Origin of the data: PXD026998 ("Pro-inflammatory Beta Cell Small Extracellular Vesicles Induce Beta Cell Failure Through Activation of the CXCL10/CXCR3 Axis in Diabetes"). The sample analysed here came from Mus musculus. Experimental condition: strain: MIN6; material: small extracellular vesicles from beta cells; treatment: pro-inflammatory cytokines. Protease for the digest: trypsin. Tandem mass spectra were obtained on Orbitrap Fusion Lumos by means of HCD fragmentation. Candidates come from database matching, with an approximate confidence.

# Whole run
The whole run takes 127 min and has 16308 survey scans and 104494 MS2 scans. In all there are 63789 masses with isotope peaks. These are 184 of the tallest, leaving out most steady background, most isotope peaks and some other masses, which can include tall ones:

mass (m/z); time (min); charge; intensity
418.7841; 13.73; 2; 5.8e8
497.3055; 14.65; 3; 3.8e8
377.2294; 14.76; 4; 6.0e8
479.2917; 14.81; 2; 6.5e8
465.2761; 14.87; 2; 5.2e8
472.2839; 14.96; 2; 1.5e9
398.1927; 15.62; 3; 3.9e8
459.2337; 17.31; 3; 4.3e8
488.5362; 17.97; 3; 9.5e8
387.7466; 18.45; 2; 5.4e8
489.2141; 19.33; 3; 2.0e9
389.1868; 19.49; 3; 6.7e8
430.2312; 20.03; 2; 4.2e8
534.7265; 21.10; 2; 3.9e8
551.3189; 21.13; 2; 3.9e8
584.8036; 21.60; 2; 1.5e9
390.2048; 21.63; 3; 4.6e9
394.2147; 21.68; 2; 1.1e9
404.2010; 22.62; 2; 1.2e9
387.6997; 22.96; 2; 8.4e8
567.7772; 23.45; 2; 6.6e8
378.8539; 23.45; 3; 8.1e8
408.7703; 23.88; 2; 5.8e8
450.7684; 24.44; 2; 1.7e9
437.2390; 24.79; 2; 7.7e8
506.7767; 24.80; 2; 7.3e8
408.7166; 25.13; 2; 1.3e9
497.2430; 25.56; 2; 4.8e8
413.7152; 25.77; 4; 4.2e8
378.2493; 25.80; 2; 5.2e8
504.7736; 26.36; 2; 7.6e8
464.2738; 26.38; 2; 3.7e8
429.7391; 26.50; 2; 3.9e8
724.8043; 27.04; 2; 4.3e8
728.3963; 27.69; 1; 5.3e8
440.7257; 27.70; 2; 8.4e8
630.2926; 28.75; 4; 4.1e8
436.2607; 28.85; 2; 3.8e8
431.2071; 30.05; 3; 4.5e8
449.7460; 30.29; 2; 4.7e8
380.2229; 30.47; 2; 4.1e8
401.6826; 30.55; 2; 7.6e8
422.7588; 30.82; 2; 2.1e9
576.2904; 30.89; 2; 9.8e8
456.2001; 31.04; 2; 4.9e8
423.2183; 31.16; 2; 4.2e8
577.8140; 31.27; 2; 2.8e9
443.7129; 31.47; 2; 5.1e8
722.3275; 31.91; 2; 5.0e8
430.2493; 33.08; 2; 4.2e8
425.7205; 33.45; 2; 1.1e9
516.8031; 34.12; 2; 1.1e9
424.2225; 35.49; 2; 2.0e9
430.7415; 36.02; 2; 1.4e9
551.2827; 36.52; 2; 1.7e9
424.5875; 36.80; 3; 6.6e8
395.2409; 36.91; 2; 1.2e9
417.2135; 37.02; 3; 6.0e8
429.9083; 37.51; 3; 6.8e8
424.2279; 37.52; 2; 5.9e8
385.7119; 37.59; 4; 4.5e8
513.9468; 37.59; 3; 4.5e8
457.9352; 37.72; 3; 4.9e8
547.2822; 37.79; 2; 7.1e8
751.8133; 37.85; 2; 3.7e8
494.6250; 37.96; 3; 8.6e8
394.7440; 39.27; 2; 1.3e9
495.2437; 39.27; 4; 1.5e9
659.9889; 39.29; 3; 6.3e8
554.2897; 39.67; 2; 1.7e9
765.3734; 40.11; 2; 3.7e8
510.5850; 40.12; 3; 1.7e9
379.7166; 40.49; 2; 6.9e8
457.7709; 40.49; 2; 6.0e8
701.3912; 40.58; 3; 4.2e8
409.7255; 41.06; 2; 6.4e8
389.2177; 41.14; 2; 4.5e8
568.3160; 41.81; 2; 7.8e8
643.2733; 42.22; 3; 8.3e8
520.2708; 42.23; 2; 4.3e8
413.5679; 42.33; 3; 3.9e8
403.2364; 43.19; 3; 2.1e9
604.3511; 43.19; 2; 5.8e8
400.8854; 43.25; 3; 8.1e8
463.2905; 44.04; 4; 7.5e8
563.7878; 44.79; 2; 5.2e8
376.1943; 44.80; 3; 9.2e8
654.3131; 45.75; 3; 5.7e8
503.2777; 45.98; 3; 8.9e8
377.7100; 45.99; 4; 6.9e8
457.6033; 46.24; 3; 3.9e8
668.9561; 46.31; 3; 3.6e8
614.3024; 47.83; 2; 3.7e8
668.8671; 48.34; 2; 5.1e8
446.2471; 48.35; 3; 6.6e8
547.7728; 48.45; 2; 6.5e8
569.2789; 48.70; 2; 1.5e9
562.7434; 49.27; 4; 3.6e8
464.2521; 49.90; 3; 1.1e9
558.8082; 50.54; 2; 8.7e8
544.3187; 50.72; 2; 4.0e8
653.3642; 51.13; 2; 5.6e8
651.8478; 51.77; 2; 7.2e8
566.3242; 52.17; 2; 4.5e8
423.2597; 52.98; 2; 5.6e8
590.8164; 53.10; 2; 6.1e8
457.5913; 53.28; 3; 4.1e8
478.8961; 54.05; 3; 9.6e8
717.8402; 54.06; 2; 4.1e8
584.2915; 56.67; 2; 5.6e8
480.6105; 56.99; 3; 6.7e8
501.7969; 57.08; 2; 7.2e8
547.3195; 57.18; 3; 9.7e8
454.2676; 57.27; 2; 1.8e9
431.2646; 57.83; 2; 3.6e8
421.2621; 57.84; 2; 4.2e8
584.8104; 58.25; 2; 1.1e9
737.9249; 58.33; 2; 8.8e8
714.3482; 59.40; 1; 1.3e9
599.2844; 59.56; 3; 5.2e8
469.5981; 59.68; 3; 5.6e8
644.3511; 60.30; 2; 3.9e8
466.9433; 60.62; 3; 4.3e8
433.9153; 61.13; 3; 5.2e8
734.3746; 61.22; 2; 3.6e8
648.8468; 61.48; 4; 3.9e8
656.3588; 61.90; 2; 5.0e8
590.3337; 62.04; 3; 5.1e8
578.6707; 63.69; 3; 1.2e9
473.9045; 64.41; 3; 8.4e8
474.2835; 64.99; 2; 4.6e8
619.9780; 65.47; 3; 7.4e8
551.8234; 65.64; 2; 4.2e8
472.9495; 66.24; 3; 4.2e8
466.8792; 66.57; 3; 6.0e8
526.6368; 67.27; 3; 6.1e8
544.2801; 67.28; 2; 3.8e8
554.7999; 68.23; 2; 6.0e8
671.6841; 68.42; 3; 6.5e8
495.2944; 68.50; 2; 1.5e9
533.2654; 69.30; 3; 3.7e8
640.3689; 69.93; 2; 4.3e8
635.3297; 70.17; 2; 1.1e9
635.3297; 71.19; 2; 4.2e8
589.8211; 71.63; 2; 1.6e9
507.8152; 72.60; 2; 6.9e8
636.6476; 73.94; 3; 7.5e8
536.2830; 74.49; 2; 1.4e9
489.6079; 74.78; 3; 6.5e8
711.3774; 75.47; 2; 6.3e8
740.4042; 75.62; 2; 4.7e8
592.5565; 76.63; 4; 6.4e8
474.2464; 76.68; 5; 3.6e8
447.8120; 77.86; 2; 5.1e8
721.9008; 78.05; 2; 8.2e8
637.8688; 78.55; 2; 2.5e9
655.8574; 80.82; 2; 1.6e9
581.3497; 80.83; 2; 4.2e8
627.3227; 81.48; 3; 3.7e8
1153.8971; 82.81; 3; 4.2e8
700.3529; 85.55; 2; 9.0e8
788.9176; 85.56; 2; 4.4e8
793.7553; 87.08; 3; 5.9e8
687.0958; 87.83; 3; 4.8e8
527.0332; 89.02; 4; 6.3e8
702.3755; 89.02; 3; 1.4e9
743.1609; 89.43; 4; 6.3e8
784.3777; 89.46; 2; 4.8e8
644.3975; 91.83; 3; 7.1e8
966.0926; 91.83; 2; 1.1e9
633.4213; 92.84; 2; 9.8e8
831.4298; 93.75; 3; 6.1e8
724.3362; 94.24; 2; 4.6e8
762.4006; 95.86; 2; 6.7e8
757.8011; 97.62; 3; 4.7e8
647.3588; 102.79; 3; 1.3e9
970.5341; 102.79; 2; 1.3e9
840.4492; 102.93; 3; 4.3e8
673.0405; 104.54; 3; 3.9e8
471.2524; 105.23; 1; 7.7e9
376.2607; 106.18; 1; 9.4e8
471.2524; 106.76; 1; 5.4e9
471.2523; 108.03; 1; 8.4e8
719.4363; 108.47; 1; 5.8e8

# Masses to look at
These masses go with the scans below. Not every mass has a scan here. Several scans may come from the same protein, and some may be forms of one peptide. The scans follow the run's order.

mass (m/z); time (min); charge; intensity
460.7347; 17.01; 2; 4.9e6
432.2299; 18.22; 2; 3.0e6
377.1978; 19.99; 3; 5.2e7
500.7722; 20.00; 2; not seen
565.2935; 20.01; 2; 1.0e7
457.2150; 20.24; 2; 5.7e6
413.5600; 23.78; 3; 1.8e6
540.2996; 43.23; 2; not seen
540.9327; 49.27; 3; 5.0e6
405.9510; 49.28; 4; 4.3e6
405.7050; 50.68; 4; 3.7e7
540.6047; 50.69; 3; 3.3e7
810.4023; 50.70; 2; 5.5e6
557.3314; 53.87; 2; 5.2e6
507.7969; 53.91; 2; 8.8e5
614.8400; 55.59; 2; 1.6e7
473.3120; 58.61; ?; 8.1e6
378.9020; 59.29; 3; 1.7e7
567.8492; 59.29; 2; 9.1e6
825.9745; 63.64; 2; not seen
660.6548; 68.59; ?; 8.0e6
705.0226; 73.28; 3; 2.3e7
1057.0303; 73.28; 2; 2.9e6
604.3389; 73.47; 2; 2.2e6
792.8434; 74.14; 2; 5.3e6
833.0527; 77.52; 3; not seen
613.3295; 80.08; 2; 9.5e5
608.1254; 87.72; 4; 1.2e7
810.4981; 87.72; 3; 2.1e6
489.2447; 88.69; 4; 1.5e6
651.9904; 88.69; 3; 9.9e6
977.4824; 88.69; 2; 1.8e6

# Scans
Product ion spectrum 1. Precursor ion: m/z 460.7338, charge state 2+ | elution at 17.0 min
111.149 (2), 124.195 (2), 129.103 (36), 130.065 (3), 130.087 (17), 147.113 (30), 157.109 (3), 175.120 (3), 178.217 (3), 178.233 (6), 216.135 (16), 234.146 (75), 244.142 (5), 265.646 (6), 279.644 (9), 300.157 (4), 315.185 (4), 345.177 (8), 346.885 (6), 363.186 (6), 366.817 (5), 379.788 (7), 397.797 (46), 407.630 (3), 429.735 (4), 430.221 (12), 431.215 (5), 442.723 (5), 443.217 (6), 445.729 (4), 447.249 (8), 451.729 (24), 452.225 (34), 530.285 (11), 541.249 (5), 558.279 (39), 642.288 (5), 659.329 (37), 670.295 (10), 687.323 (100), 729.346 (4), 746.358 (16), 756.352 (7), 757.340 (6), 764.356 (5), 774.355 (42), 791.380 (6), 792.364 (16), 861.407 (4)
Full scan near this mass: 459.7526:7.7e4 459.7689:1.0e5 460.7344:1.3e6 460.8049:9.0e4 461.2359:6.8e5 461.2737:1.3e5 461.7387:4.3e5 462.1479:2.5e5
Candidate peptides:
1) RSWQESK (confident, 99%)
Assigned peaks: 129.103 [y1-H2O] | 130.087 [y1-NH3] | 147.113 [y1] | 216.135 [y2-H2O] | 234.146 [y2] | 244.142 [b2] | 279.644 [b4 2+] | 345.177 [y3-H2O] | 363.186 [y3] | 430.221 [b3] | 451.729 [prec-H2O 2+] | 452.225 [prec-NH3 2+] | 530.285 [a4] | 541.249 [b4-NH3] | 558.279 [b4] | 659.329 [a5] | 670.295 [b5-NH3] | 687.323 [b5] | 746.358 [a6] | 756.352 [b6-H2O] | 764.356 [y6] | 774.355 [b6]

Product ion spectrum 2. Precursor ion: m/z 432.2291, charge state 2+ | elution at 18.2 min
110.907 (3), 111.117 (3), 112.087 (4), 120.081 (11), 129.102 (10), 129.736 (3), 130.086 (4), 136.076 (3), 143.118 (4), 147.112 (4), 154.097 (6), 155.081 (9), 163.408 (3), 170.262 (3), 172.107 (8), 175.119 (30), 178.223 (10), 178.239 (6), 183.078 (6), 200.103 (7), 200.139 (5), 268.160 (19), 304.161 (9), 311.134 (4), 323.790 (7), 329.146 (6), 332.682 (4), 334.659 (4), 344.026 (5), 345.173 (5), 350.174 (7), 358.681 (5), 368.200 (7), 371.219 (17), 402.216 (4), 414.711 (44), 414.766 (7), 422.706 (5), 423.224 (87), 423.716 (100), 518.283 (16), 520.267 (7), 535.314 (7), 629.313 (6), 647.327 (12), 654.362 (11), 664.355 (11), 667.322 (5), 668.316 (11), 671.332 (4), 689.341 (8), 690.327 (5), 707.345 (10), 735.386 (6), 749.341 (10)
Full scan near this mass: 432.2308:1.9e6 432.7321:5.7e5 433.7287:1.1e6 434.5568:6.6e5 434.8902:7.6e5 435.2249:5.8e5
Candidate peptides:
1) QAEFGRR (leaning, 80%)
From: S-adenosylhomocysteine hydrolase-like protein 1 (Ahcyl1, Q80SW1) (or a close relative), if the peptide is right
Assigned peaks: 112.087 [imm(R-NH3)] | 120.081 [imm(F)] | 172.107 [a2] | 175.119 [y1] | 183.078 [b2-NH3] | 200.103 [b2] | 268.160 [y4 2+] | 311.134 [b3-H2O] | 329.146 [b3] | 332.682 [y5 2+] | 345.173 [b6 2+] | 368.200 [y6 2+] | 371.219 [y3-NH3] | 423.224 [prec-H2O 2+] | 423.716 [prec-NH3 2+] | 518.283 [y4-NH3] | 535.314 [y4] | 647.327 [y5-NH3] | 664.355 [y5] | 671.332 [b6-H2O] | 689.341 [b6] | 735.386 [y6]

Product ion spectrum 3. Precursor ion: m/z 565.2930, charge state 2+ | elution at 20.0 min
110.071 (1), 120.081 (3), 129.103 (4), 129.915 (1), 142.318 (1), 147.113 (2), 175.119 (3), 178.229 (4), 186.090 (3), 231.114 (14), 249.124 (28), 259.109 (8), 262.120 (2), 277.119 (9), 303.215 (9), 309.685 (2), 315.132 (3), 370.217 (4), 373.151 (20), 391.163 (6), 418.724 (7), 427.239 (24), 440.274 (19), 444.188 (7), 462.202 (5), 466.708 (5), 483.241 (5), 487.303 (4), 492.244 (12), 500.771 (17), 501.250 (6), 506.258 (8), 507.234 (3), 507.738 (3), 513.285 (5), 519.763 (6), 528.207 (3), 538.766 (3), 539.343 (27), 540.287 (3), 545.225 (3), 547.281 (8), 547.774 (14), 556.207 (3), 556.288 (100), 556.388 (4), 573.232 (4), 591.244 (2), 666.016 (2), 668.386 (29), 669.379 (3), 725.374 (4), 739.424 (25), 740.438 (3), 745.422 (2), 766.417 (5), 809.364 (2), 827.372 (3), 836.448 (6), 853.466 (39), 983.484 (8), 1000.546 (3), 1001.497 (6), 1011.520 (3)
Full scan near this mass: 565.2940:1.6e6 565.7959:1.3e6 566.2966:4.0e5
Candidate peptides:
1) EFNAEVHRK (confident, 99%)
From: Large ribosomal subunit protein uL18 (Rpl5, P47962)
Assigned peaks: 110.071 [imm(H)] | 120.081 [imm(F)] | 129.103 [y1-H2O] | 147.113 [y1] | 186.090 [internal NA] | 249.124 [a2] | 259.109 [b2-H2O] | 262.120 [internal FN] | 277.119 [b2] | 303.215 [y2] | 315.132 [internal NAE] | 370.217 [y6 2+] | 373.151 [b3-H2O] | 391.163 [b3] | 418.724 [y7-NH3 2+] | 427.239 [y7 2+] | 440.274 [y3] | 444.188 [b4-H2O] | 462.202 [b4] | 483.241 [b8-H2O 2+] | 492.244 [b8 2+] | 500.771 [y8 2+] | 539.343 [y4] | 556.288 [prec-H2O 2+] | 573.232 [b5-H2O] | 591.244 [b5] | 668.386 [y5] | 739.424 [y6] | 809.364 [b7-H2O] | 827.372 [b7] | 836.448 [y7-NH3] | 853.466 [y7] | 983.484 [b8] | 1000.546 [y8]

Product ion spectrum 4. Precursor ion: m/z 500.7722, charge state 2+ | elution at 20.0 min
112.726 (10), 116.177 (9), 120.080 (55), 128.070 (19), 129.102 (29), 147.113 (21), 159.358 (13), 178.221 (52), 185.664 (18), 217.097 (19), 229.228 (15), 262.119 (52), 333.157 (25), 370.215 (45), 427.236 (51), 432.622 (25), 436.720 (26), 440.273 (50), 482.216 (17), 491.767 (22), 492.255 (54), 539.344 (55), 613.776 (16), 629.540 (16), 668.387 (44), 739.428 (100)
Against scan 3, this peptide measures about 129.04 Da lighter. Shared peaks include scan 3's y1, y3, y4, y5, y6, y6 2+ and y7 2+. Shifted by that mass: that scan's b3 to 262.119 (b2 here), b4 to 333.157 (b3 here).
Candidate peptides:
1) FNAEVHRK (confident, 99%)
From: Large ribosomal subunit protein uL18 (Rpl5, P47962)
Assigned peaks: 120.080 [imm(F)] | 129.102 [y1-H2O] | 147.113 [y1] | 262.119 [b2] | 333.157 [b3] | 370.215 [y6 2+] | 427.236 [y7 2+] | 440.273 [y3] | 491.767 [prec-H2O 2+] | 492.255 [prec-NH3 2+] | 539.344 [y4] | 668.387 [y5] | 739.428 [y6]

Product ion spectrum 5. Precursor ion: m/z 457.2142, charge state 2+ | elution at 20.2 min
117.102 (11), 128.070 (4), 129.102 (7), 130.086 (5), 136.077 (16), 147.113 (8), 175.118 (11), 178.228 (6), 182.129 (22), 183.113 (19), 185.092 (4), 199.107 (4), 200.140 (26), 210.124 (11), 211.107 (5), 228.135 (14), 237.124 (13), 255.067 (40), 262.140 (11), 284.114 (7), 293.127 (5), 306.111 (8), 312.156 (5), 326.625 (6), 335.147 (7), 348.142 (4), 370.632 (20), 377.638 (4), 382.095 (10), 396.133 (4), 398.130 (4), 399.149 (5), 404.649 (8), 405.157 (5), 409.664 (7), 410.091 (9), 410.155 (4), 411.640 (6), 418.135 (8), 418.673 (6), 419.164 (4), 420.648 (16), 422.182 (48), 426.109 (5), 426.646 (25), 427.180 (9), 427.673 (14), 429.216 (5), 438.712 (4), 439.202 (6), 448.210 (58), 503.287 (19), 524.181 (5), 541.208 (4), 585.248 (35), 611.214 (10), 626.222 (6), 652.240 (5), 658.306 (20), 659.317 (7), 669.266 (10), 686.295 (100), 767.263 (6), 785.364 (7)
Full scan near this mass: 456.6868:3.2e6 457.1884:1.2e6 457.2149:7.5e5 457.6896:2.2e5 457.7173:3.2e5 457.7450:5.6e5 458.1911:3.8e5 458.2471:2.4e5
Candidate peptides:
1) NLTYSC(cam)R (confident, 98%)
From: Nuclear receptor subfamily 2 group C member 2 (Nr2c2, P49117)
Assigned peaks: 136.077 [imm(Y)] | 175.118 [y1] | 200.140 [a2] | 210.124 [b2-H2O] | 211.107 [b2-NH3] | 228.135 [b2] | 293.127 [y4 2+] | 312.156 [b3-NH3] | 335.147 [y2] | 405.157 [y3-NH3] | 422.182 [y3] | 448.210 [prec-H2O 2+] | 585.248 [y4] | 669.266 [y5-NH3] | 686.295 [y5]

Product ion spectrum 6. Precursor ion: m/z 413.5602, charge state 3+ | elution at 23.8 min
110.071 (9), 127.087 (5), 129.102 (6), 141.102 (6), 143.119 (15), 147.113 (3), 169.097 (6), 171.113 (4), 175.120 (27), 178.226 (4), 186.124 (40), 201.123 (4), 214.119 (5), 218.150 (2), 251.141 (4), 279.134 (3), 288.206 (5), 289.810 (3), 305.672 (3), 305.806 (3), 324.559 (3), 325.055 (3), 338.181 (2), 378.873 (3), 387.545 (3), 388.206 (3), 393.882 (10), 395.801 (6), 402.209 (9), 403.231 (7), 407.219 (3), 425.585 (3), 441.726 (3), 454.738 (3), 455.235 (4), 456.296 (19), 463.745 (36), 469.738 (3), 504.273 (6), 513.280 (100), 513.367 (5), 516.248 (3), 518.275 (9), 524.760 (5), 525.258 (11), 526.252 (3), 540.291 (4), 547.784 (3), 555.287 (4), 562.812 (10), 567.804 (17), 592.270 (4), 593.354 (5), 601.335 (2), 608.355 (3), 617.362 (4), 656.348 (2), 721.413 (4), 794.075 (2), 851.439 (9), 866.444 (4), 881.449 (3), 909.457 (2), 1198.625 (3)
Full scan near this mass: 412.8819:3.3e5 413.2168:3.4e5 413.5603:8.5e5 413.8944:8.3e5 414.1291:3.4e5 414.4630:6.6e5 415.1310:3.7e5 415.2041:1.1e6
Candidate peptides:
1) NVVTREHLDR (confident, 99%)
From: S-adenosylhomocysteine hydrolase-like protein 1 (Ahcyl1, Q80SW1) (or a close relative)
Assigned peaks: 110.071 [imm(H)] | 175.120 [y1] | 186.124 [a2] | 201.123 [internal VT] | 214.119 [b2] | 403.231 [y3] | 454.738 [y7-H2O 2+] | 455.235 [y7-NH3 2+] | 456.296 [internal VVTR] | 463.745 [y7 2+] | 504.273 [y8-H2O 2+] | 513.280 [y8 2+] | 540.291 [y4] | 562.812 [y9 2+] | 909.457 [y7-NH3]

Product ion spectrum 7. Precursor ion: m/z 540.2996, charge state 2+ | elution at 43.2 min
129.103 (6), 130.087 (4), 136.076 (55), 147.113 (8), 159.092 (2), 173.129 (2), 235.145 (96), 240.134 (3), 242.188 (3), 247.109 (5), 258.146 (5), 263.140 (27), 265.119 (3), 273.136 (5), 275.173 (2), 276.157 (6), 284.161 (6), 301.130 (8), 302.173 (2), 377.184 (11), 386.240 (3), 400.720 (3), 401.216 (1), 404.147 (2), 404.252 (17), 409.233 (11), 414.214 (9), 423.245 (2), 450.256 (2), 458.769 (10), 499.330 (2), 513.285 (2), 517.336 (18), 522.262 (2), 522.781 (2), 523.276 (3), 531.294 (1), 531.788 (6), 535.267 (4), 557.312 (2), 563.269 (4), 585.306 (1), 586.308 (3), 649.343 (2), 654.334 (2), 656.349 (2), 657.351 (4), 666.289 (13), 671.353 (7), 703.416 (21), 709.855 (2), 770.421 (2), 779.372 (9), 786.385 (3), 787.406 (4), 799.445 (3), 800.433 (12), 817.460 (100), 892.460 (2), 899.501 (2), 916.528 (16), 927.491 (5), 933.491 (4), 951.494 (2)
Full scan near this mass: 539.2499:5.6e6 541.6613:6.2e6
Candidate peptides:
1) YVNWIKEK (confident, 99%)
Assigned peaks: 129.103 [y1-H2O] | 130.087 [y1-NH3] | 136.076 [imm(Y)] | 147.113 [y1] | 159.092 [imm(W)] | 235.145 [a2] | 242.188 [internal IK] | 258.146 [y2-H2O] | 263.140 [b2] | 273.136 [internal NW-CO] | 276.157 [y2] | 301.130 [internal NW] | 377.184 [b3] | 386.240 [y3-H2O] | 400.720 [y6-NH3 2+] | 404.252 [y3] | 409.233 [y6 2+] | 414.214 [internal NWI] | 450.256 [y7-NH3 2+] | 458.769 [y7 2+] | 499.330 [y4-H2O] | 513.285 [internal VNWI] | 517.336 [y4] | 531.294 [prec-H2O 2+] | 531.788 [prec-NH3 2+] | 535.267 [a4] | 557.312 [internal WIKE] | 563.269 [b4] | 703.416 [y5] | 799.445 [y6-H2O] | 800.433 [y6-NH3] | 817.460 [y6] | 899.501 [y7-NH3] | 916.528 [y7] | 933.491 [b7]

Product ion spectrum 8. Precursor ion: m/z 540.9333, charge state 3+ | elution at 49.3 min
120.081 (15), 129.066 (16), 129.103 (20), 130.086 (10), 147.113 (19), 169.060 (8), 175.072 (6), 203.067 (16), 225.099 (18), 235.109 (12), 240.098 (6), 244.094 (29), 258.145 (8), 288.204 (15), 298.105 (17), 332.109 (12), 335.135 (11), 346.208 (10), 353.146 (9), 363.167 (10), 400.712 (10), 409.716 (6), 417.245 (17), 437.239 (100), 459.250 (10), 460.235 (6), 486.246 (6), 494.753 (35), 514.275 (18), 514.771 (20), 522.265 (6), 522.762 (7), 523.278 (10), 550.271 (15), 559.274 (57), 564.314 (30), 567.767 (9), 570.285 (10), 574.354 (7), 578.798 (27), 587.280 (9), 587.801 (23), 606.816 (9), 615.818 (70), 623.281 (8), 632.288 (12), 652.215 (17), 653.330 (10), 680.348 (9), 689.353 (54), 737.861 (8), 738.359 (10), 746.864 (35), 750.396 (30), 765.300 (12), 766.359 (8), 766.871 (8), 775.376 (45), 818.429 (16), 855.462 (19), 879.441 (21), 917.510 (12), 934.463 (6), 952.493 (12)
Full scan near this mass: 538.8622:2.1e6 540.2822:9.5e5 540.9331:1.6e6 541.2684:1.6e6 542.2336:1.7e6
Candidate peptides:
1) AGDFLEN(deam)HYRELR (confident, 99%)
Assigned peaks: 120.081 [imm(F)] | 129.066 [b2] | 244.094 [b3] | 288.204 [y2] | 417.245 [y3] | 437.239 [y6 2+] | 494.753 [y7 2+] | 550.271 [y8-H2O 2+] | 559.274 [y8 2+] | 606.816 [y9-H2O 2+] | 615.818 [y9 2+] | 680.348 [y10-H2O 2+] | 689.353 [y10 2+] | 737.861 [y11-H2O 2+] | 738.359 [y11-NH3 2+] | 746.864 [y11 2+] | 775.376 [y12 2+] | 855.462 [y6-H2O]

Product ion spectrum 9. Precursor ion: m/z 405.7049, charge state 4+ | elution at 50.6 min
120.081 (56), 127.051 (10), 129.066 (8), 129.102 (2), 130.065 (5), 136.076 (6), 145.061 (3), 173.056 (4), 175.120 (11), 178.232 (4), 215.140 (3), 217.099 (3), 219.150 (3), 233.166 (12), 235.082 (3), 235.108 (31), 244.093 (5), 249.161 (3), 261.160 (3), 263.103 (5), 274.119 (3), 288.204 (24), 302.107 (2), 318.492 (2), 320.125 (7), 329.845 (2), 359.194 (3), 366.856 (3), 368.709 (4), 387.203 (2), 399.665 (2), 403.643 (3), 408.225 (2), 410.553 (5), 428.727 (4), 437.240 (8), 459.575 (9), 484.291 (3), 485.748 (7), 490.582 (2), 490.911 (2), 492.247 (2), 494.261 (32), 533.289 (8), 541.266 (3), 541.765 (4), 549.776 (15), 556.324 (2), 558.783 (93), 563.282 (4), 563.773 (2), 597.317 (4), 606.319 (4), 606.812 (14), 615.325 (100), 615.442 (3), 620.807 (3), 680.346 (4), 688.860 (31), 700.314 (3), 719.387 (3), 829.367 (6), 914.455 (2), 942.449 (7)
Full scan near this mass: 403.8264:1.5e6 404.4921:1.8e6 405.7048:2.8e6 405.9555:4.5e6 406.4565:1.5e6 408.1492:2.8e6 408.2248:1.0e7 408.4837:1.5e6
Against scan 8, the neutral mass is about 0.99 Da lighter. Shared peaks include that scan's b2, b3, y2 and y6 2+. Moved by the same mass, divided by the ion's charge: scan 8's y7 2+ to 494.261, y8 2+ to 558.783, y9 2+ to 615.325, y10 2+ to 688.860.
Candidate peptides:
1) AGDFLENHYRELR (confident, 99%)
Assigned peaks: 120.081 [imm(F)] | 129.066 [b2] | 136.076 [imm(Y)] | 145.061 [internal GD-CO] | 173.056 [internal GD] | 175.120 [y1] | 233.166 [internal FL-CO] | 235.108 [internal DF-CO] | 244.093 [b3] | 261.160 [internal FL] | 263.103 [internal DF] | 288.204 [y2] | 320.125 [internal GDF] | 329.845 [y7 3+] | 368.709 [y5 2+] | 410.553 [y9 3+] | 428.727 [y6-NH3 2+] | 437.240 [y6 2+] | 459.575 [y10 3+] | 485.748 [y7-NH3 2+] | 494.261 [y7 2+] | 549.776 [y8-H2O 2+] | 556.324 [y4-NH3] | 558.783 [y8 2+] | 606.319 [y9-H2O 2+] | 606.812 [y9-NH3 2+] | 615.325 [y9 2+] | 680.346 [y10-NH3 2+] | 688.860 [y10 2+] | 719.387 [y5-NH3]

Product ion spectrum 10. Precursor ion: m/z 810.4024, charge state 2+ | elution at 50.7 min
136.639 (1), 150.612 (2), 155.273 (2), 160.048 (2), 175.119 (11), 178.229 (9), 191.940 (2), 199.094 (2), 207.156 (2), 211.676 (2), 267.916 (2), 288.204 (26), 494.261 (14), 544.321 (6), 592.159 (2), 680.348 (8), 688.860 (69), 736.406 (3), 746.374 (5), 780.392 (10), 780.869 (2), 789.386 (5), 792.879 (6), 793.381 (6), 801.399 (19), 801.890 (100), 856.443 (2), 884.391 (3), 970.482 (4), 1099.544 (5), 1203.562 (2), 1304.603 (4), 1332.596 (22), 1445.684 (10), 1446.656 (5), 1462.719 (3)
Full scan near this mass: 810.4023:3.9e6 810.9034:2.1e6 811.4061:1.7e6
The same neutral mass as scan 9, at another charge and at about the same time. The peaks in common include that scan's y1, y2, y7 2+ and y10 2+.
Candidate peptides:
1) AGDFLENHYRELR (confident, 99%)
Assigned peaks: 175.119 [y1] | 288.204 [y2] | 494.261 [y7 2+] | 680.348 [y10-NH3 2+] | 688.860 [y10 2+] | 736.406 [y5] | 746.374 [y11 2+] | 801.399 [prec-H2O 2+] | 801.890 [prec-NH3 2+] | 856.443 [y6-NH3] | 884.391 [b8] | 970.482 [y7-NH3] | 1203.562 [b10] | 1304.603 [a11] | 1332.596 [b11] | 1445.684 [b12]

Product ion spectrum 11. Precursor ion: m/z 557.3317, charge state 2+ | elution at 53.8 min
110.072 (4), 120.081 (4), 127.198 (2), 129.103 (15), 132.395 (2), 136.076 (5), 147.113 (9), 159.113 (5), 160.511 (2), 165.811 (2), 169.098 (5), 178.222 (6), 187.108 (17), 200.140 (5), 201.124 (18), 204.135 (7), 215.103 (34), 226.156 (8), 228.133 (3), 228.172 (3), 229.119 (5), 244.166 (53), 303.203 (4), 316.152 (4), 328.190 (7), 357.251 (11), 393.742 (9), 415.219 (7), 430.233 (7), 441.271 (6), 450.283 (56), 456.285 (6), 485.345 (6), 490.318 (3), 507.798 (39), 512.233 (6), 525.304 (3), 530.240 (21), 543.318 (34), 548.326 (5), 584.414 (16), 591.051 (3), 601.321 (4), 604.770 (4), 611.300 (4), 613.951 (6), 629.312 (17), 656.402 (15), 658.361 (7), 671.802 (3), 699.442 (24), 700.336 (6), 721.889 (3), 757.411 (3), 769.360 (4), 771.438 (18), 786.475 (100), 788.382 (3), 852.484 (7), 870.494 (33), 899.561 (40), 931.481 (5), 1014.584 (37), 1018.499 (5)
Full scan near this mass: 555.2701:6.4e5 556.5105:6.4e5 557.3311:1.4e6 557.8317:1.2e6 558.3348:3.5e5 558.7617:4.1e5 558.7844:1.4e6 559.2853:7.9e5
Candidate peptides:
1) VDISDVKIPK (confident, 99%)
From: Large ribosomal subunit protein eL6 (Rpl6, P47911)
Assigned peaks: 129.103 [y1-H2O] | 147.113 [y1] | 187.108 [a2] | 201.124 [internal IS] | 215.103 [b2] | 226.156 [y2-H2O] | 228.172 [internal VK] | 229.119 [internal DI] | 244.166 [y2] | 316.152 [internal DIS] | 328.190 [b3] | 357.251 [y3] | 393.742 [y7 2+] | 415.219 [b4] | 430.233 [internal SDVK] | 441.271 [y8-H2O 2+] | 450.283 [y8 2+] | 456.285 [internal DVKI] | 485.345 [y4] | 507.798 [y9 2+] | 512.233 [b5-H2O] | 530.240 [b5] | 548.326 [prec-H2O 2+] | 584.414 [y5] | 601.321 [a6] | 611.300 [b6-H2O] | 629.312 [b6] | 699.442 [y6] | 757.411 [b7] | 786.475 [y7] | 852.484 [b8-H2O] | 870.494 [b8] | 899.561 [y8] | 1014.584 [y9]

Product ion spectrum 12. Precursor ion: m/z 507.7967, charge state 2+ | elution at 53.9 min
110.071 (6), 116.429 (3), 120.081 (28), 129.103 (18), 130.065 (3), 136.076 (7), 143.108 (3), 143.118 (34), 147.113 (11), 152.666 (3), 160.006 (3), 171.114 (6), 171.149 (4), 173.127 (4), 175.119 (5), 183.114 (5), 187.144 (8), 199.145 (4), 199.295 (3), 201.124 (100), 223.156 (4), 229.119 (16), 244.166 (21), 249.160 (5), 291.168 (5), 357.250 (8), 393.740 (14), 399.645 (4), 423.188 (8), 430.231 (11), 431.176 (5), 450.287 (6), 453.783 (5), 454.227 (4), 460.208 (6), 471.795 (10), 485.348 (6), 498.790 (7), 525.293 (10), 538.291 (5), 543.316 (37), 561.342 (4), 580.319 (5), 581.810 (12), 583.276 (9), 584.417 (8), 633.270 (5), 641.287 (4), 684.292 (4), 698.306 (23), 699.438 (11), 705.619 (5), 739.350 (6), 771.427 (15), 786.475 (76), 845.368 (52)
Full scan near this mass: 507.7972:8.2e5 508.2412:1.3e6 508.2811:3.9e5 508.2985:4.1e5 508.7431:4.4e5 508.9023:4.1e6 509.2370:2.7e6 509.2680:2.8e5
Compared with scan 11, the neutral mass is about 99.07 Da lighter. Recurring here: scan 11's y2, y3, y4, y5, y6, y7, y7 2+ and y8 2+. Moved by the same mass: that scan's b3 to 229.119 (b2 here), b5 to 431.176 (b4 here), b8 to 771.427 (b7 here).
Candidate peptides:
1) DISDVKIPK (confident, 99%)
From: Large ribosomal subunit protein eL6 (Rpl6, P47911)
Assigned peaks: 129.103 [y1-H2O] | 147.113 [y1] | 201.124 [a2] | 229.119 [b2] | 244.166 [y2] | 357.250 [y3] | 393.740 [y7 2+] | 430.231 [internal SDVK] | 431.176 [b4] | 450.287 [y8 2+] | 485.348 [y4] | 498.790 [prec-H2O 2+] | 584.417 [y5] | 699.438 [y6] | 771.427 [b7] | 786.475 [y7]

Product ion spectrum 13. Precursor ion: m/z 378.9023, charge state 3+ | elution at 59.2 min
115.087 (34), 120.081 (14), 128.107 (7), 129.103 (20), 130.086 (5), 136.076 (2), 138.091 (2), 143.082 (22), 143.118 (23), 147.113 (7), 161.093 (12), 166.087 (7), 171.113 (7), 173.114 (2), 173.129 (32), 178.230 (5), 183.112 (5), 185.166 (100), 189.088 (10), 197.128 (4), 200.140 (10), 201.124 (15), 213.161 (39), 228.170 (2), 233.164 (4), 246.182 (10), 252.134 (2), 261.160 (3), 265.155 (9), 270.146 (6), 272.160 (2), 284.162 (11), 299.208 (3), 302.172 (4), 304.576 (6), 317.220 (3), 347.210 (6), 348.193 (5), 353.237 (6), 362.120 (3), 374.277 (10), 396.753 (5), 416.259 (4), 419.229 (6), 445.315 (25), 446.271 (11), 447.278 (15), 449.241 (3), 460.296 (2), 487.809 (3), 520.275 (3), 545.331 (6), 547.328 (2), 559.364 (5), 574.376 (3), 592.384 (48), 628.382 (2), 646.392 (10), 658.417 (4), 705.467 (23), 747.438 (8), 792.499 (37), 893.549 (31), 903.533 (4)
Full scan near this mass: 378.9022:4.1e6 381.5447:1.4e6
Candidate peptides:
1) AAVTSLFAKVK (confident, 99%)
Assigned peaks: 115.087 [a2] | 120.081 [imm(F)] | 129.103 [y1-H2O] | 130.086 [y1-NH3] | 143.082 [b2] | 147.113 [y1] | 228.170 [y2-H2O] | 246.182 [y2] | 272.160 [internal AVT] | 284.162 [internal TSL-H2O] | 299.208 [internal AKV] | 302.172 [internal TSL] | 347.210 [internal FAK] | 348.193 [internal SLF] | 353.237 [y6 2+] | 374.277 [y3] | 396.753 [y7 2+] | 419.229 [internal SLFA] | 445.315 [y4] | 447.278 [y8 2+] | 449.241 [internal TSLF] | 460.296 [internal LFAK] | 487.809 [y9-H2O 2+] | 592.384 [y5] | 705.467 [y6] | 792.499 [y7] | 893.549 [y8]

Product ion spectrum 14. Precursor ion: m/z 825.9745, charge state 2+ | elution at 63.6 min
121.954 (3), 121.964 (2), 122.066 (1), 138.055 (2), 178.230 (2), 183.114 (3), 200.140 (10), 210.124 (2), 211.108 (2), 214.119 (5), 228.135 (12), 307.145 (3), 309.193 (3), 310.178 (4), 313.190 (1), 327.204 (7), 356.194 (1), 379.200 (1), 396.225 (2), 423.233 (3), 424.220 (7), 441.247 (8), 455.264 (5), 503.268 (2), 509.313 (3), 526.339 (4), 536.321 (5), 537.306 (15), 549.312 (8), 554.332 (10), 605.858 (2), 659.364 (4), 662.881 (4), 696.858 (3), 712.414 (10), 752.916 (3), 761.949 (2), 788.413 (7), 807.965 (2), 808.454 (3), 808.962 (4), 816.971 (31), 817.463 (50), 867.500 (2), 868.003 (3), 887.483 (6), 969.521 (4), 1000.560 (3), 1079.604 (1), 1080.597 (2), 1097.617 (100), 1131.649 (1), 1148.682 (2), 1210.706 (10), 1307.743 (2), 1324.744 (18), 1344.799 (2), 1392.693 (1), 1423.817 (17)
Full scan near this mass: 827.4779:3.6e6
Candidate peptides:
1) QVVNLPLVERPVC(cam)K (tentative, 50%)
2) QVVNLPIVERPVC(cam)K (tentative, 50%)
The sequence fits with Ile and with Leu.
Assigned peaks under the best match: 200.140 [a2] | 210.124 [b2-H2O] | 211.108 [b2-NH3] | 214.119 [internal VN] | 228.135 [b2] | 307.145 [y2] | 309.193 [b3-H2O] | 310.178 [b3-NH3] | 313.190 [internal VVN] | 327.204 [b3] | 423.233 [b4-H2O] | 424.220 [b4-NH3] | 441.247 [b4] | 503.268 [y4] | 526.339 [a5] | 536.321 [b5-H2O] | 537.306 [b5-NH3] | 549.312 [y9 2+] | 554.332 [b5] | 605.858 [y10 2+] | 659.364 [y5] | 662.881 [y11 2+] | 712.414 [y12 2+] | 752.916 [b13 2+] | 761.949 [y13 2+] | 788.413 [y6] | 816.971 [prec-H2O 2+] | 817.463 [prec-NH3 2+] | 887.483 [y7] | 1000.560 [y8] | 1079.604 [y9-H2O] | 1080.597 [y9-NH3] | 1097.617 [y9] | 1131.649 [b10-NH3] | 1148.682 [b10] | 1210.706 [y10] | 1324.744 [y11] | 1344.799 [b12] | 1423.817 [y12]

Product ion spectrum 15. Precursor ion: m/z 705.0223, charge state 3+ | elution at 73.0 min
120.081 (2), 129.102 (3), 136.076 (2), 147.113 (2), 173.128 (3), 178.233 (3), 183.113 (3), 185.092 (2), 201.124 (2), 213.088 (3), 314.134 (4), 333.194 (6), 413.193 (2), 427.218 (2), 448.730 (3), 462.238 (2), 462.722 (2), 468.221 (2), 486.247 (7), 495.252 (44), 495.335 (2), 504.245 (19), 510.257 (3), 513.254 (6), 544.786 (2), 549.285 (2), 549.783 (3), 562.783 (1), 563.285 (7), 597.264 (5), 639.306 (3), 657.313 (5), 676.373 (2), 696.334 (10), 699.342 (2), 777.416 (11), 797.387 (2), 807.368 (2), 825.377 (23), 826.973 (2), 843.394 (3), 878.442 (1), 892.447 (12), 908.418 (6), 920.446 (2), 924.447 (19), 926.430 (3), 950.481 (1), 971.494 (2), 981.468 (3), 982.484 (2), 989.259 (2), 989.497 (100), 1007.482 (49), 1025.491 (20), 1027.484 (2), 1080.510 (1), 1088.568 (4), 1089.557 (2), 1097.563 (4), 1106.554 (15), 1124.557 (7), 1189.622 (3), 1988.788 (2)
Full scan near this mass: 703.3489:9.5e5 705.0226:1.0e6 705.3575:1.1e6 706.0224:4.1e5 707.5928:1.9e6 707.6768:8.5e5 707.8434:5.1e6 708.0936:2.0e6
Candidate peptides:
1) SSGVHEVEVTVPDTITEWK (confident, 99%)
Assigned peaks: 129.102 [y1-H2O] | 147.113 [y1] | 173.128 [internal VT-CO] | 183.113 [internal VT-H2O] | 185.092 [internal PD-CO] | 201.124 [internal VT] | 213.088 [internal PD] | 314.134 [internal PDT] | 333.194 [y2] | 413.193 [b8 2+] | 427.218 [internal PDTI] | 462.238 [y3] | 462.722 [b9 2+] | 468.221 [b5] | 486.247 [y8-H2O 2+] | 495.252 [y8 2+] | 504.245 [b10-H2O 2+] | 513.254 [b10 2+] | 544.786 [y9 2+] | 562.783 [b11 2+] | 563.285 [y4] | 597.264 [b6] | 657.313 [internal PDTITE] | 676.373 [y5] | 696.334 [b7] | 699.342 [prec-NH3 3+] | 777.416 [y6] | 797.387 [a8] | 807.368 [b8-H2O] | 825.377 [b8] | 892.447 [y7] | 924.447 [b9] | 971.494 [y8-H2O] | 989.497 [y8] | 1007.482 [b10-H2O] | 1025.491 [b10] | 1088.568 [y9] | 1106.554 [b11-H2O] | 1124.557 [b11] | 1189.622 [y10]

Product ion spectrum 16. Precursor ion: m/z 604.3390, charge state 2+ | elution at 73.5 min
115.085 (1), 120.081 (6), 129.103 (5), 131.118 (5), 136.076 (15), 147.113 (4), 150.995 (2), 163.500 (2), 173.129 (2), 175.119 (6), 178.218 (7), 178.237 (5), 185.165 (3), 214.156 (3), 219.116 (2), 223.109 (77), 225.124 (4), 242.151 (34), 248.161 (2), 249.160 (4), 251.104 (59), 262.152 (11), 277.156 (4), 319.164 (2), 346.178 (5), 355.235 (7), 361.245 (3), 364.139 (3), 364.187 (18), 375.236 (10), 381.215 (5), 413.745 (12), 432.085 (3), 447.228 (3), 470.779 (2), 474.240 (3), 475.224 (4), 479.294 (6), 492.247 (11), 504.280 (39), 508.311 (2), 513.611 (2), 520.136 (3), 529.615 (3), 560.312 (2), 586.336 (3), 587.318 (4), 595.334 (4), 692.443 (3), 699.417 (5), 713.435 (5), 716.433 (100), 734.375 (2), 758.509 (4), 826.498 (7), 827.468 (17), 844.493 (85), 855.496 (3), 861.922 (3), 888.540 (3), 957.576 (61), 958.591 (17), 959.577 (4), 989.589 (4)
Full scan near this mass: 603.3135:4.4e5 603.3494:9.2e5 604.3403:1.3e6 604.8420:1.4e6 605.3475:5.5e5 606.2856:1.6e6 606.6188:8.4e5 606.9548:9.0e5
Candidate peptides:
1) SYLQLVEISR (confident, 99%)
Assigned peaks: 136.076 [imm(Y)] | 175.119 [y1] | 214.156 [internal LQ-CO] | 223.109 [a2] | 242.151 [internal LQ] | 249.160 [internal YL-CO] | 251.104 [b2] | 262.152 [y2] | 277.156 [internal YL] | 346.178 [b3-H2O] | 355.235 [internal LQL] | 364.187 [b3] | 375.236 [y3] | 413.745 [y7-H2O 2+] | 470.779 [y8-NH3 2+] | 474.240 [b4-H2O] | 475.224 [b4-NH3] | 479.294 [y8 2+] | 492.247 [b4] | 504.280 [y4] | 587.318 [b5-H2O] | 595.334 [prec-H2O 2+] | 716.433 [y6] | 827.468 [y7-NH3] | 844.493 [y7] | 957.576 [y8]

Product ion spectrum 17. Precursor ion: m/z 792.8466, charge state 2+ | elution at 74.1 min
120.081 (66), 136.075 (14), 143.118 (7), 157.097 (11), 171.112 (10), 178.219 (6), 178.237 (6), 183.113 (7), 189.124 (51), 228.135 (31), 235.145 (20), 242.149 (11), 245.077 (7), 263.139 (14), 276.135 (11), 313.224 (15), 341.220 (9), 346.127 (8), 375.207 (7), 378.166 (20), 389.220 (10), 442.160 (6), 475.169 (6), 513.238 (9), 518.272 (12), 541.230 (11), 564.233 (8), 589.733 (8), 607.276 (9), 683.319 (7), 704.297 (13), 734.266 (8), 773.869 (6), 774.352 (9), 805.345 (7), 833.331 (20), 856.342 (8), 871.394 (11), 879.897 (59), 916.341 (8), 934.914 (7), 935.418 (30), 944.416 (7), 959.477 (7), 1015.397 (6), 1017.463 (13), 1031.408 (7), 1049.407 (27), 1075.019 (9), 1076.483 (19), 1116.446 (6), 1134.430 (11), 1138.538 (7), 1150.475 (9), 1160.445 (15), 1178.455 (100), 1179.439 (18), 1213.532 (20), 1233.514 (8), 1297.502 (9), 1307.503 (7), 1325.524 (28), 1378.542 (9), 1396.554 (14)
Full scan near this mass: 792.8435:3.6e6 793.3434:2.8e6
Candidate peptides:
1) VYDYYETDEFAVA (confident, 99%)
Assigned peaks: 120.081 [imm(F)] | 136.075 [imm(Y)] | 171.112 [y2-H2O] | 189.124 [y2] | 235.145 [a2] | 242.149 [y3-H2O] | 245.077 [internal DE] | 263.139 [b2] | 346.127 [internal ETD] | 378.166 [b3] | 389.220 [y4-H2O] | 442.160 [internal YDY] | 475.169 [internal ETDE] | 513.238 [a4] | 541.230 [b4] | 704.297 [b5] | 805.345 [a6] | 833.331 [b6] | 1031.408 [b8-H2O] | 1049.407 [b8] | 1160.445 [b9-H2O] | 1178.455 [b9] | 1307.503 [b10-H2O] | 1325.524 [b10] | 1378.542 [b11-H2O] | 1396.554 [b11]

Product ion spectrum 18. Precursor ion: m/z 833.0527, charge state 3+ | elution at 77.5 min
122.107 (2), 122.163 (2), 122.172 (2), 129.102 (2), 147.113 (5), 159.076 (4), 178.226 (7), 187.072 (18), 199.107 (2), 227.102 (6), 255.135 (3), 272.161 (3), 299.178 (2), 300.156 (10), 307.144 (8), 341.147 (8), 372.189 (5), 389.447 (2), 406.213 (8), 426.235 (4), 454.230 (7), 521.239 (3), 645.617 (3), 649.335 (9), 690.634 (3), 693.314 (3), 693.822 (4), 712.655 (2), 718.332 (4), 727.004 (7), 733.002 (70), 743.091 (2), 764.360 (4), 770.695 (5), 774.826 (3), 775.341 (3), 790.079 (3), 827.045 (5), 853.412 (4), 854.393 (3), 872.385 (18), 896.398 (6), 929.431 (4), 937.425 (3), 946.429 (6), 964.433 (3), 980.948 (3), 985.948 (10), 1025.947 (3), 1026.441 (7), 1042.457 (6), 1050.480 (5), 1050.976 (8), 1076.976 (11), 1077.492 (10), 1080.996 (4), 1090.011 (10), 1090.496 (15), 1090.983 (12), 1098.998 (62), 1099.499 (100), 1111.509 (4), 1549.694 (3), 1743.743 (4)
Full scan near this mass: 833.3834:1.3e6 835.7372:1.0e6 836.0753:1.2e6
Candidate peptides: no reliable match

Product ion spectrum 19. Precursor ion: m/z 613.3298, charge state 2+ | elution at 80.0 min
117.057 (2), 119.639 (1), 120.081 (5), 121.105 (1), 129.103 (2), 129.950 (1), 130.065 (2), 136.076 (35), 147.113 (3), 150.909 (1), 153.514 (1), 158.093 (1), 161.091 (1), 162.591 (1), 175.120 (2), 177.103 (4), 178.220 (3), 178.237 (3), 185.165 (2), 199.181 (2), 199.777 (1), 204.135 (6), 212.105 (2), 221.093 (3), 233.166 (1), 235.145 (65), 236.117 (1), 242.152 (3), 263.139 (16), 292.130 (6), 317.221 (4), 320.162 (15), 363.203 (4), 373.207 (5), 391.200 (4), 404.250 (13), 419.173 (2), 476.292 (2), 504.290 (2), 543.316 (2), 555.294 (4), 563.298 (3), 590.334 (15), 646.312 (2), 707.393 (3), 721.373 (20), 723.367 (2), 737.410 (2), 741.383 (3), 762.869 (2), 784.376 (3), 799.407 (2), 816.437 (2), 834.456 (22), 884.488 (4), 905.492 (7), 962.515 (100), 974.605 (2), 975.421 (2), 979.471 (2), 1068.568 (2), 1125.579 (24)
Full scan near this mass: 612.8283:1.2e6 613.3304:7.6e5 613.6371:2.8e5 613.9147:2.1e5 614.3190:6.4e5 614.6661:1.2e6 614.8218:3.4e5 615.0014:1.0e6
Candidate peptides:
1) VYGALMWSLGK at M+1 (fairly confident, 90%)
From: EH domain-containing protein 1 (Ehd1, Q9WVK4) (or a close relative)
Assigned peaks: 129.103 [y1-H2O] | 136.076 [imm(Y)] | 147.113 [y1] | 204.135 [y2] | 221.093 [internal YG] | 235.145 [a2] | 242.152 [internal GAL] | 263.139 [b2] | 292.130 [internal YGA] | 317.221 [y3] | 320.162 [b3] | 363.203 [a4] | 391.200 [b4] | 404.250 [y4] | 476.292 [a5] | 504.290 [b5] | 563.298 [y10 2+] | 590.334 [y5] | 721.373 [y6] | 816.437 [y7-H2O] | 834.456 [y7] | 905.492 [y8] | 962.515 [y9] | 1125.579 [y10]

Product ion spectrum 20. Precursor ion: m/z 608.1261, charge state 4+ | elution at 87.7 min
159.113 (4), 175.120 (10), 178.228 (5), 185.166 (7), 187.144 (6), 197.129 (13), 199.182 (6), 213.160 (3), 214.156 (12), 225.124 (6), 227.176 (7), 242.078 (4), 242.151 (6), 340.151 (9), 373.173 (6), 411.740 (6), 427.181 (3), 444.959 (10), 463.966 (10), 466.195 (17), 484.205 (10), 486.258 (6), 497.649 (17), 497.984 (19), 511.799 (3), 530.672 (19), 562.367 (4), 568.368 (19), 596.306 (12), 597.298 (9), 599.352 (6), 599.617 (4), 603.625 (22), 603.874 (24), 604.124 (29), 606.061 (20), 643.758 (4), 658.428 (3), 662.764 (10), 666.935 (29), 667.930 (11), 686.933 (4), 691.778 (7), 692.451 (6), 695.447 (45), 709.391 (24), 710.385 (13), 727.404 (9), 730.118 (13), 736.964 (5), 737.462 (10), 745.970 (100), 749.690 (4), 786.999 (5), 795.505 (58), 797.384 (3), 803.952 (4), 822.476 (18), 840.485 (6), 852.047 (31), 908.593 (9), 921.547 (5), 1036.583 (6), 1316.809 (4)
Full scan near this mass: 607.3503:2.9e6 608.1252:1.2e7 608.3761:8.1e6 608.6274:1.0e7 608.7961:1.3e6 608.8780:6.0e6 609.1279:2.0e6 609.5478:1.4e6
Candidate peptides:
1) QLDSGLLLVTGPLVINRVPLRR (confident, 99%)
From: Large ribosomal subunit protein eL6 (Rpl6, P47911)
Assigned peaks: 175.120 [y1] | 185.166 [internal LV-CO] | 197.129 [internal VP] | 199.182 [internal LL-CO] | 213.160 [internal LV] | 214.156 [a2] | 225.124 [b2-NH3] | 227.176 [internal LL] | 242.151 [b2] | 340.151 [b3-NH3] | 373.173 [internal LDSG] | 427.181 [b4-NH3] | 444.959 [y11 3+] | 463.966 [y12 3+] | 484.205 [b5-NH3] | 497.649 [y13 3+] | 497.984 [y13 3+ M+1] | 530.672 [y14 3+] | 568.368 [y15 3+] | 596.306 [b6-H2O] | 603.625 [prec-H2O 4+] | 603.874 [prec-NH3 4+] | 604.124 [prec-NH3 4+ M+1] | 606.061 [y16 3+] | 643.758 [y17 3+] | 658.428 [y11-NH3 2+] | 662.764 [y18 3+] | 666.935 [y11 2+] | 686.933 [y12-NH3 2+] | 691.778 [y19 3+] | 695.447 [y12 2+] | 709.391 [b7-H2O] | 727.404 [b7] | 730.118 [y20 3+] | 736.964 [y13-H2O 2+] | 737.462 [y13-NH3 2+] | 745.970 [y13 2+] | 795.505 [y14 2+] | 822.476 [b8-H2O] | 840.485 [b8] | 852.047 [y15 2+] | 908.593 [y16 2+] | 921.547 [b9-H2O]

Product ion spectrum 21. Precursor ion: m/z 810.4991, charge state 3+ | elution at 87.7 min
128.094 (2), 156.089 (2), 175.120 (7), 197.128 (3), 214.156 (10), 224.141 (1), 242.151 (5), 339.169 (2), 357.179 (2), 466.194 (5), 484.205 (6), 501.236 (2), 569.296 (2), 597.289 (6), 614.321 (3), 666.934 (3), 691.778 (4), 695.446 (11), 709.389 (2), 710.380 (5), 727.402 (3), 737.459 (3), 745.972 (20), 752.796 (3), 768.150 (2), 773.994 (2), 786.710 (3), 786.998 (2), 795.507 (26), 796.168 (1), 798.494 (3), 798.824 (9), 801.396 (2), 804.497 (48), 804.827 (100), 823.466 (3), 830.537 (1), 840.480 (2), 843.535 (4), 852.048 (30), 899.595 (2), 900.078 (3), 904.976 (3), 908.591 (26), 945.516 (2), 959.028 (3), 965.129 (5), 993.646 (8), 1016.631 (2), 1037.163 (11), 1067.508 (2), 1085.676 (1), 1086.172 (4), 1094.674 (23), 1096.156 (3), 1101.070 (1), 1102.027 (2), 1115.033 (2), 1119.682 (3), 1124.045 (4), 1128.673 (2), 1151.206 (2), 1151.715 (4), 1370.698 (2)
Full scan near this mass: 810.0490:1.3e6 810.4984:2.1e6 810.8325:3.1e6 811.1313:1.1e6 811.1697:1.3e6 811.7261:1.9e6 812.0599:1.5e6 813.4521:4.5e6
Same neutral mass as scan 20, in a different charge state and at about the same time. The peaks in common include that scan's y1, y11 2+, y12 2+, y13 2+, y14 2+, y15 2+, y16 2+ and y19 3+.
Candidate peptides:
1) QLDSGLLLVTGPLVINRVPLRR (confident, 99%)
From: Large ribosomal subunit protein eL6 (Rpl6, P47911)
Assigned peaks: 175.120 [y1] | 197.128 [internal VP] | 214.156 [a2] | 224.141 [b2-H2O] | 242.151 [b2] | 339.169 [b3-H2O] | 357.179 [b3] | 484.205 [b5-NH3] | 501.236 [b5] | 597.289 [b6-NH3] | 614.321 [b6] | 666.934 [y11 2+] | 691.778 [y19 3+] | 695.446 [y12 2+] | 709.389 [b7-H2O] | 710.380 [b7-NH3] | 727.402 [b7] | 737.459 [y13-NH3 2+] | 745.972 [y13 2+] | 786.998 [y14-NH3 2+] | 795.507 [y14 2+] | 804.497 [prec-H2O 3+] | 804.827 [prec-NH3 3+] | 823.466 [b8-NH3] | 840.480 [b8] | 843.535 [y15-NH3 2+] | 852.048 [y15 2+] | 899.595 [y16-H2O 2+] | 900.078 [y16-NH3 2+] | 908.591 [y16 2+] | 965.129 [y17 2+] | 993.646 [y18 2+] | 1037.163 [y19 2+] | 1085.676 [y20-H2O 2+] | 1086.172 [y20-NH3 2+] | 1094.674 [y20 2+] | 1119.682 [b21-NH3 2+] | 1151.206 [y21 2+] | 1151.715 [y21 2+ M+1]

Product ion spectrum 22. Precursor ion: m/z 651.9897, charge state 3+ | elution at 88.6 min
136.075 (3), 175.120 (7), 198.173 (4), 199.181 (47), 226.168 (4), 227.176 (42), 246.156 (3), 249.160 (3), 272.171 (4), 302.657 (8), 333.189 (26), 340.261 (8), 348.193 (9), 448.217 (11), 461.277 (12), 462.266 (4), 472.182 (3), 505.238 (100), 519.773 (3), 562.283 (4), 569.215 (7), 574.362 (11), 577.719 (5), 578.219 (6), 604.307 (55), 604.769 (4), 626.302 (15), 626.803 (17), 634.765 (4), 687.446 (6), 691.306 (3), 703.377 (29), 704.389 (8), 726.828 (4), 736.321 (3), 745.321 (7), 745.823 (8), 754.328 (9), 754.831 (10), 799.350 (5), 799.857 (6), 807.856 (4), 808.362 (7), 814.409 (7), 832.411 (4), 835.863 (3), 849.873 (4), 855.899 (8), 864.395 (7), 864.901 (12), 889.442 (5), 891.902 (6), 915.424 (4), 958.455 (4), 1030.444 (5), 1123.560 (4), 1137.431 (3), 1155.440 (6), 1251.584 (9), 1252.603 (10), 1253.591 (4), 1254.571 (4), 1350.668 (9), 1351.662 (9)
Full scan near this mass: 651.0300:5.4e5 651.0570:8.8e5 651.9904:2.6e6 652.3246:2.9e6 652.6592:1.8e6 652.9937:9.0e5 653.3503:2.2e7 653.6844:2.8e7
Candidate peptides:
1) LLIYAILPDGEVVGDSAR plus an iron(III) ion in place of three protons (+52.911 Da), site not determined (fairly confident, 90%)
Assigned peaks: 136.075 [imm(Y)] | 175.120 [y1] | 199.181 [a2] | 227.176 [b2] | 246.156 [y2] | 302.657 [y6 2+] | 333.189 [y3] | 340.261 [b3] | 348.193 [internal IYA] | 448.217 [y4] | 461.277 [internal LIYA] | 505.238 [y5] | 574.362 [b5] | 577.719 [y11 2+] | 578.219 [y11 2+ M+1] | 604.307 [y6] | 687.446 [b6] | 703.377 [y7] | 807.856 [y15 2+] | 808.362 [y15 2+ M+1] | 814.409 [y8-H2O] | 864.395 [y16 2+] | 864.901 [y16 2+ M+1] | 889.442 [y9] | 1251.584 [b11] | 1350.668 [b12] | 1351.662 [b12 M+1]

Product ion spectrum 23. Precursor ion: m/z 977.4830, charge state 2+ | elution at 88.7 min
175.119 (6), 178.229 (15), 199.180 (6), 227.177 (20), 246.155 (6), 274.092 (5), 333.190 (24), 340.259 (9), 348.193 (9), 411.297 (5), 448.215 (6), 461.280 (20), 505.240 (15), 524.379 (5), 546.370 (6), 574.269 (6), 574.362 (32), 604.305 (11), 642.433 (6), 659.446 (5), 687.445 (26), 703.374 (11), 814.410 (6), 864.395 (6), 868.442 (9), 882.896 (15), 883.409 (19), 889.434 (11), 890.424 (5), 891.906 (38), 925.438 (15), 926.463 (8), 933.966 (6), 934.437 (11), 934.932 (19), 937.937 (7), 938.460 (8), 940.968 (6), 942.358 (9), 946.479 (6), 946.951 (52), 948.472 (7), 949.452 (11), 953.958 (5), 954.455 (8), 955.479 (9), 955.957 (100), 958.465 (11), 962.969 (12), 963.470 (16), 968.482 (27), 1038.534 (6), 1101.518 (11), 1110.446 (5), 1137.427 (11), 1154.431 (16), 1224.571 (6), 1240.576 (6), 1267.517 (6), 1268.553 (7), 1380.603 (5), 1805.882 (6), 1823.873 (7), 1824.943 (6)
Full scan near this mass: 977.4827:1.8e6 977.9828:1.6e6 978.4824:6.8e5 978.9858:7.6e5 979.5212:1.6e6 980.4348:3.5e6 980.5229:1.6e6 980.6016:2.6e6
The same neutral mass as scan 22, in a different charge state and at about the same time. Recurring here: that scan's y2, y3, y4, y5, y6, y7, y9 and y16 2+.
Candidate peptides:
1) LLIYAILPDGEVVGDSAR and an iron(III) ion in place of three protons (+52.911 Da), position not fixed by the fragments (fairly confident, 90%)
Assigned peaks: 175.119 [y1] | 199.180 [a2] | 227.177 [b2] | 246.155 [y2] | 333.190 [y3] | 340.259 [b3] | 348.193 [internal IYA] | 448.215 [y4] | 461.280 [internal LIYA] | 505.240 [y5] | 546.370 [a5] | 574.362 [b5] | 604.305 [y6] | 659.446 [a6] | 687.445 [b6] | 703.374 [y7] | 814.410 [y8-H2O] | 864.395 [y16 2+] | 889.434 [y9] | 968.482 [prec-H2O 2+] | 1154.431 [y11] | 1267.517 [y12] | 1380.603 [y13]

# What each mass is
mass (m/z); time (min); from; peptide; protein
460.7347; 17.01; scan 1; RSWQESK; -
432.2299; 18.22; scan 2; QAEFGRR (uncertain); Ahcyl1 (or a close relative), if the peptide is right
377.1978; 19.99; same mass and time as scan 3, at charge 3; EFNAEVHRK; Rpl5
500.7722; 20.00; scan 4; FNAEVHRK; Rpl5
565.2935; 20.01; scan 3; EFNAEVHRK; Rpl5
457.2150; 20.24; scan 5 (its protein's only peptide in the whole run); NLTYSC(cam)R; Nr2c2 (rests on one peptide)
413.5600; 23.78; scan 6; NVVTREHLDR; Ahcyl1 (or a close relative)
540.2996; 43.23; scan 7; YVNWIKEK; -
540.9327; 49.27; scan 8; AGDFLEN(deam)HYRELR; -
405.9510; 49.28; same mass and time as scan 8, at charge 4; AGDFLEN(deam)HYRELR; -
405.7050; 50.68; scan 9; AGDFLENHYRELR; -
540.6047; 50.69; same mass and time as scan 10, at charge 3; AGDFLENHYRELR; -
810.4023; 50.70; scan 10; AGDFLENHYRELR; -
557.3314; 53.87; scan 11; VDISDVKIPK; Rpl6
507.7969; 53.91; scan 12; DISDVKIPK; Rpl6
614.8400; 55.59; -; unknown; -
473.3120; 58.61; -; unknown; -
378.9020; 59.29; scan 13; AAVTSLFAKVK; -
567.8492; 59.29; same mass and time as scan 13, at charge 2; AAVTSLFAKVK; -
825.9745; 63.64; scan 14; QVVNLPLVERPVC(cam)K (I or L uncertain); -
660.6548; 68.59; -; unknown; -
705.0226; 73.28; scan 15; SSGVHEVEVTVPDTITEWK; -
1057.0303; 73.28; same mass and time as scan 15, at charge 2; SSGVHEVEVTVPDTITEWK; -
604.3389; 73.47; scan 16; SYLQLVEISR; -
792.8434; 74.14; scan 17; VYDYYETDEFAVA; -
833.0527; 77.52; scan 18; unknown; -
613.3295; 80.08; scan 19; VYGALMWSLGK at M+1; Ehd1 (or a close relative)
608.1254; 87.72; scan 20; QLDSGLLLVTGPLVINRVPLRR; Rpl6
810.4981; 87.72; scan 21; QLDSGLLLVTGPLVINRVPLRR; Rpl6
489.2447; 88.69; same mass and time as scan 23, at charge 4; LLIYAILPDGEVVGDSAR with an iron(III) ion in place of three protons (+52.911 Da); the site is not settled; -
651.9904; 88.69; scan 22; LLIYAILPDGEVVGDSAR + an iron(III) ion in place of three protons (+52.911 Da) (site open); -
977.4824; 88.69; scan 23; LLIYAILPDGEVVGDSAR with an iron(III) ion in place of three protons (+52.911 Da); the site is not settled; -

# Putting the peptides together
- Scans 3 and 4: 2 peptides of Large ribosomal subunit protein uL18 (Rpl5, P47962). These scans cover residues 189-197 of its 297 residues.
- Scans 11, 12, 20 and 21: 3 peptides of Large ribosomal subunit protein eL6 (Rpl6, P47911). These scans cover residues 175-196 and 209-218 of its 296 residues.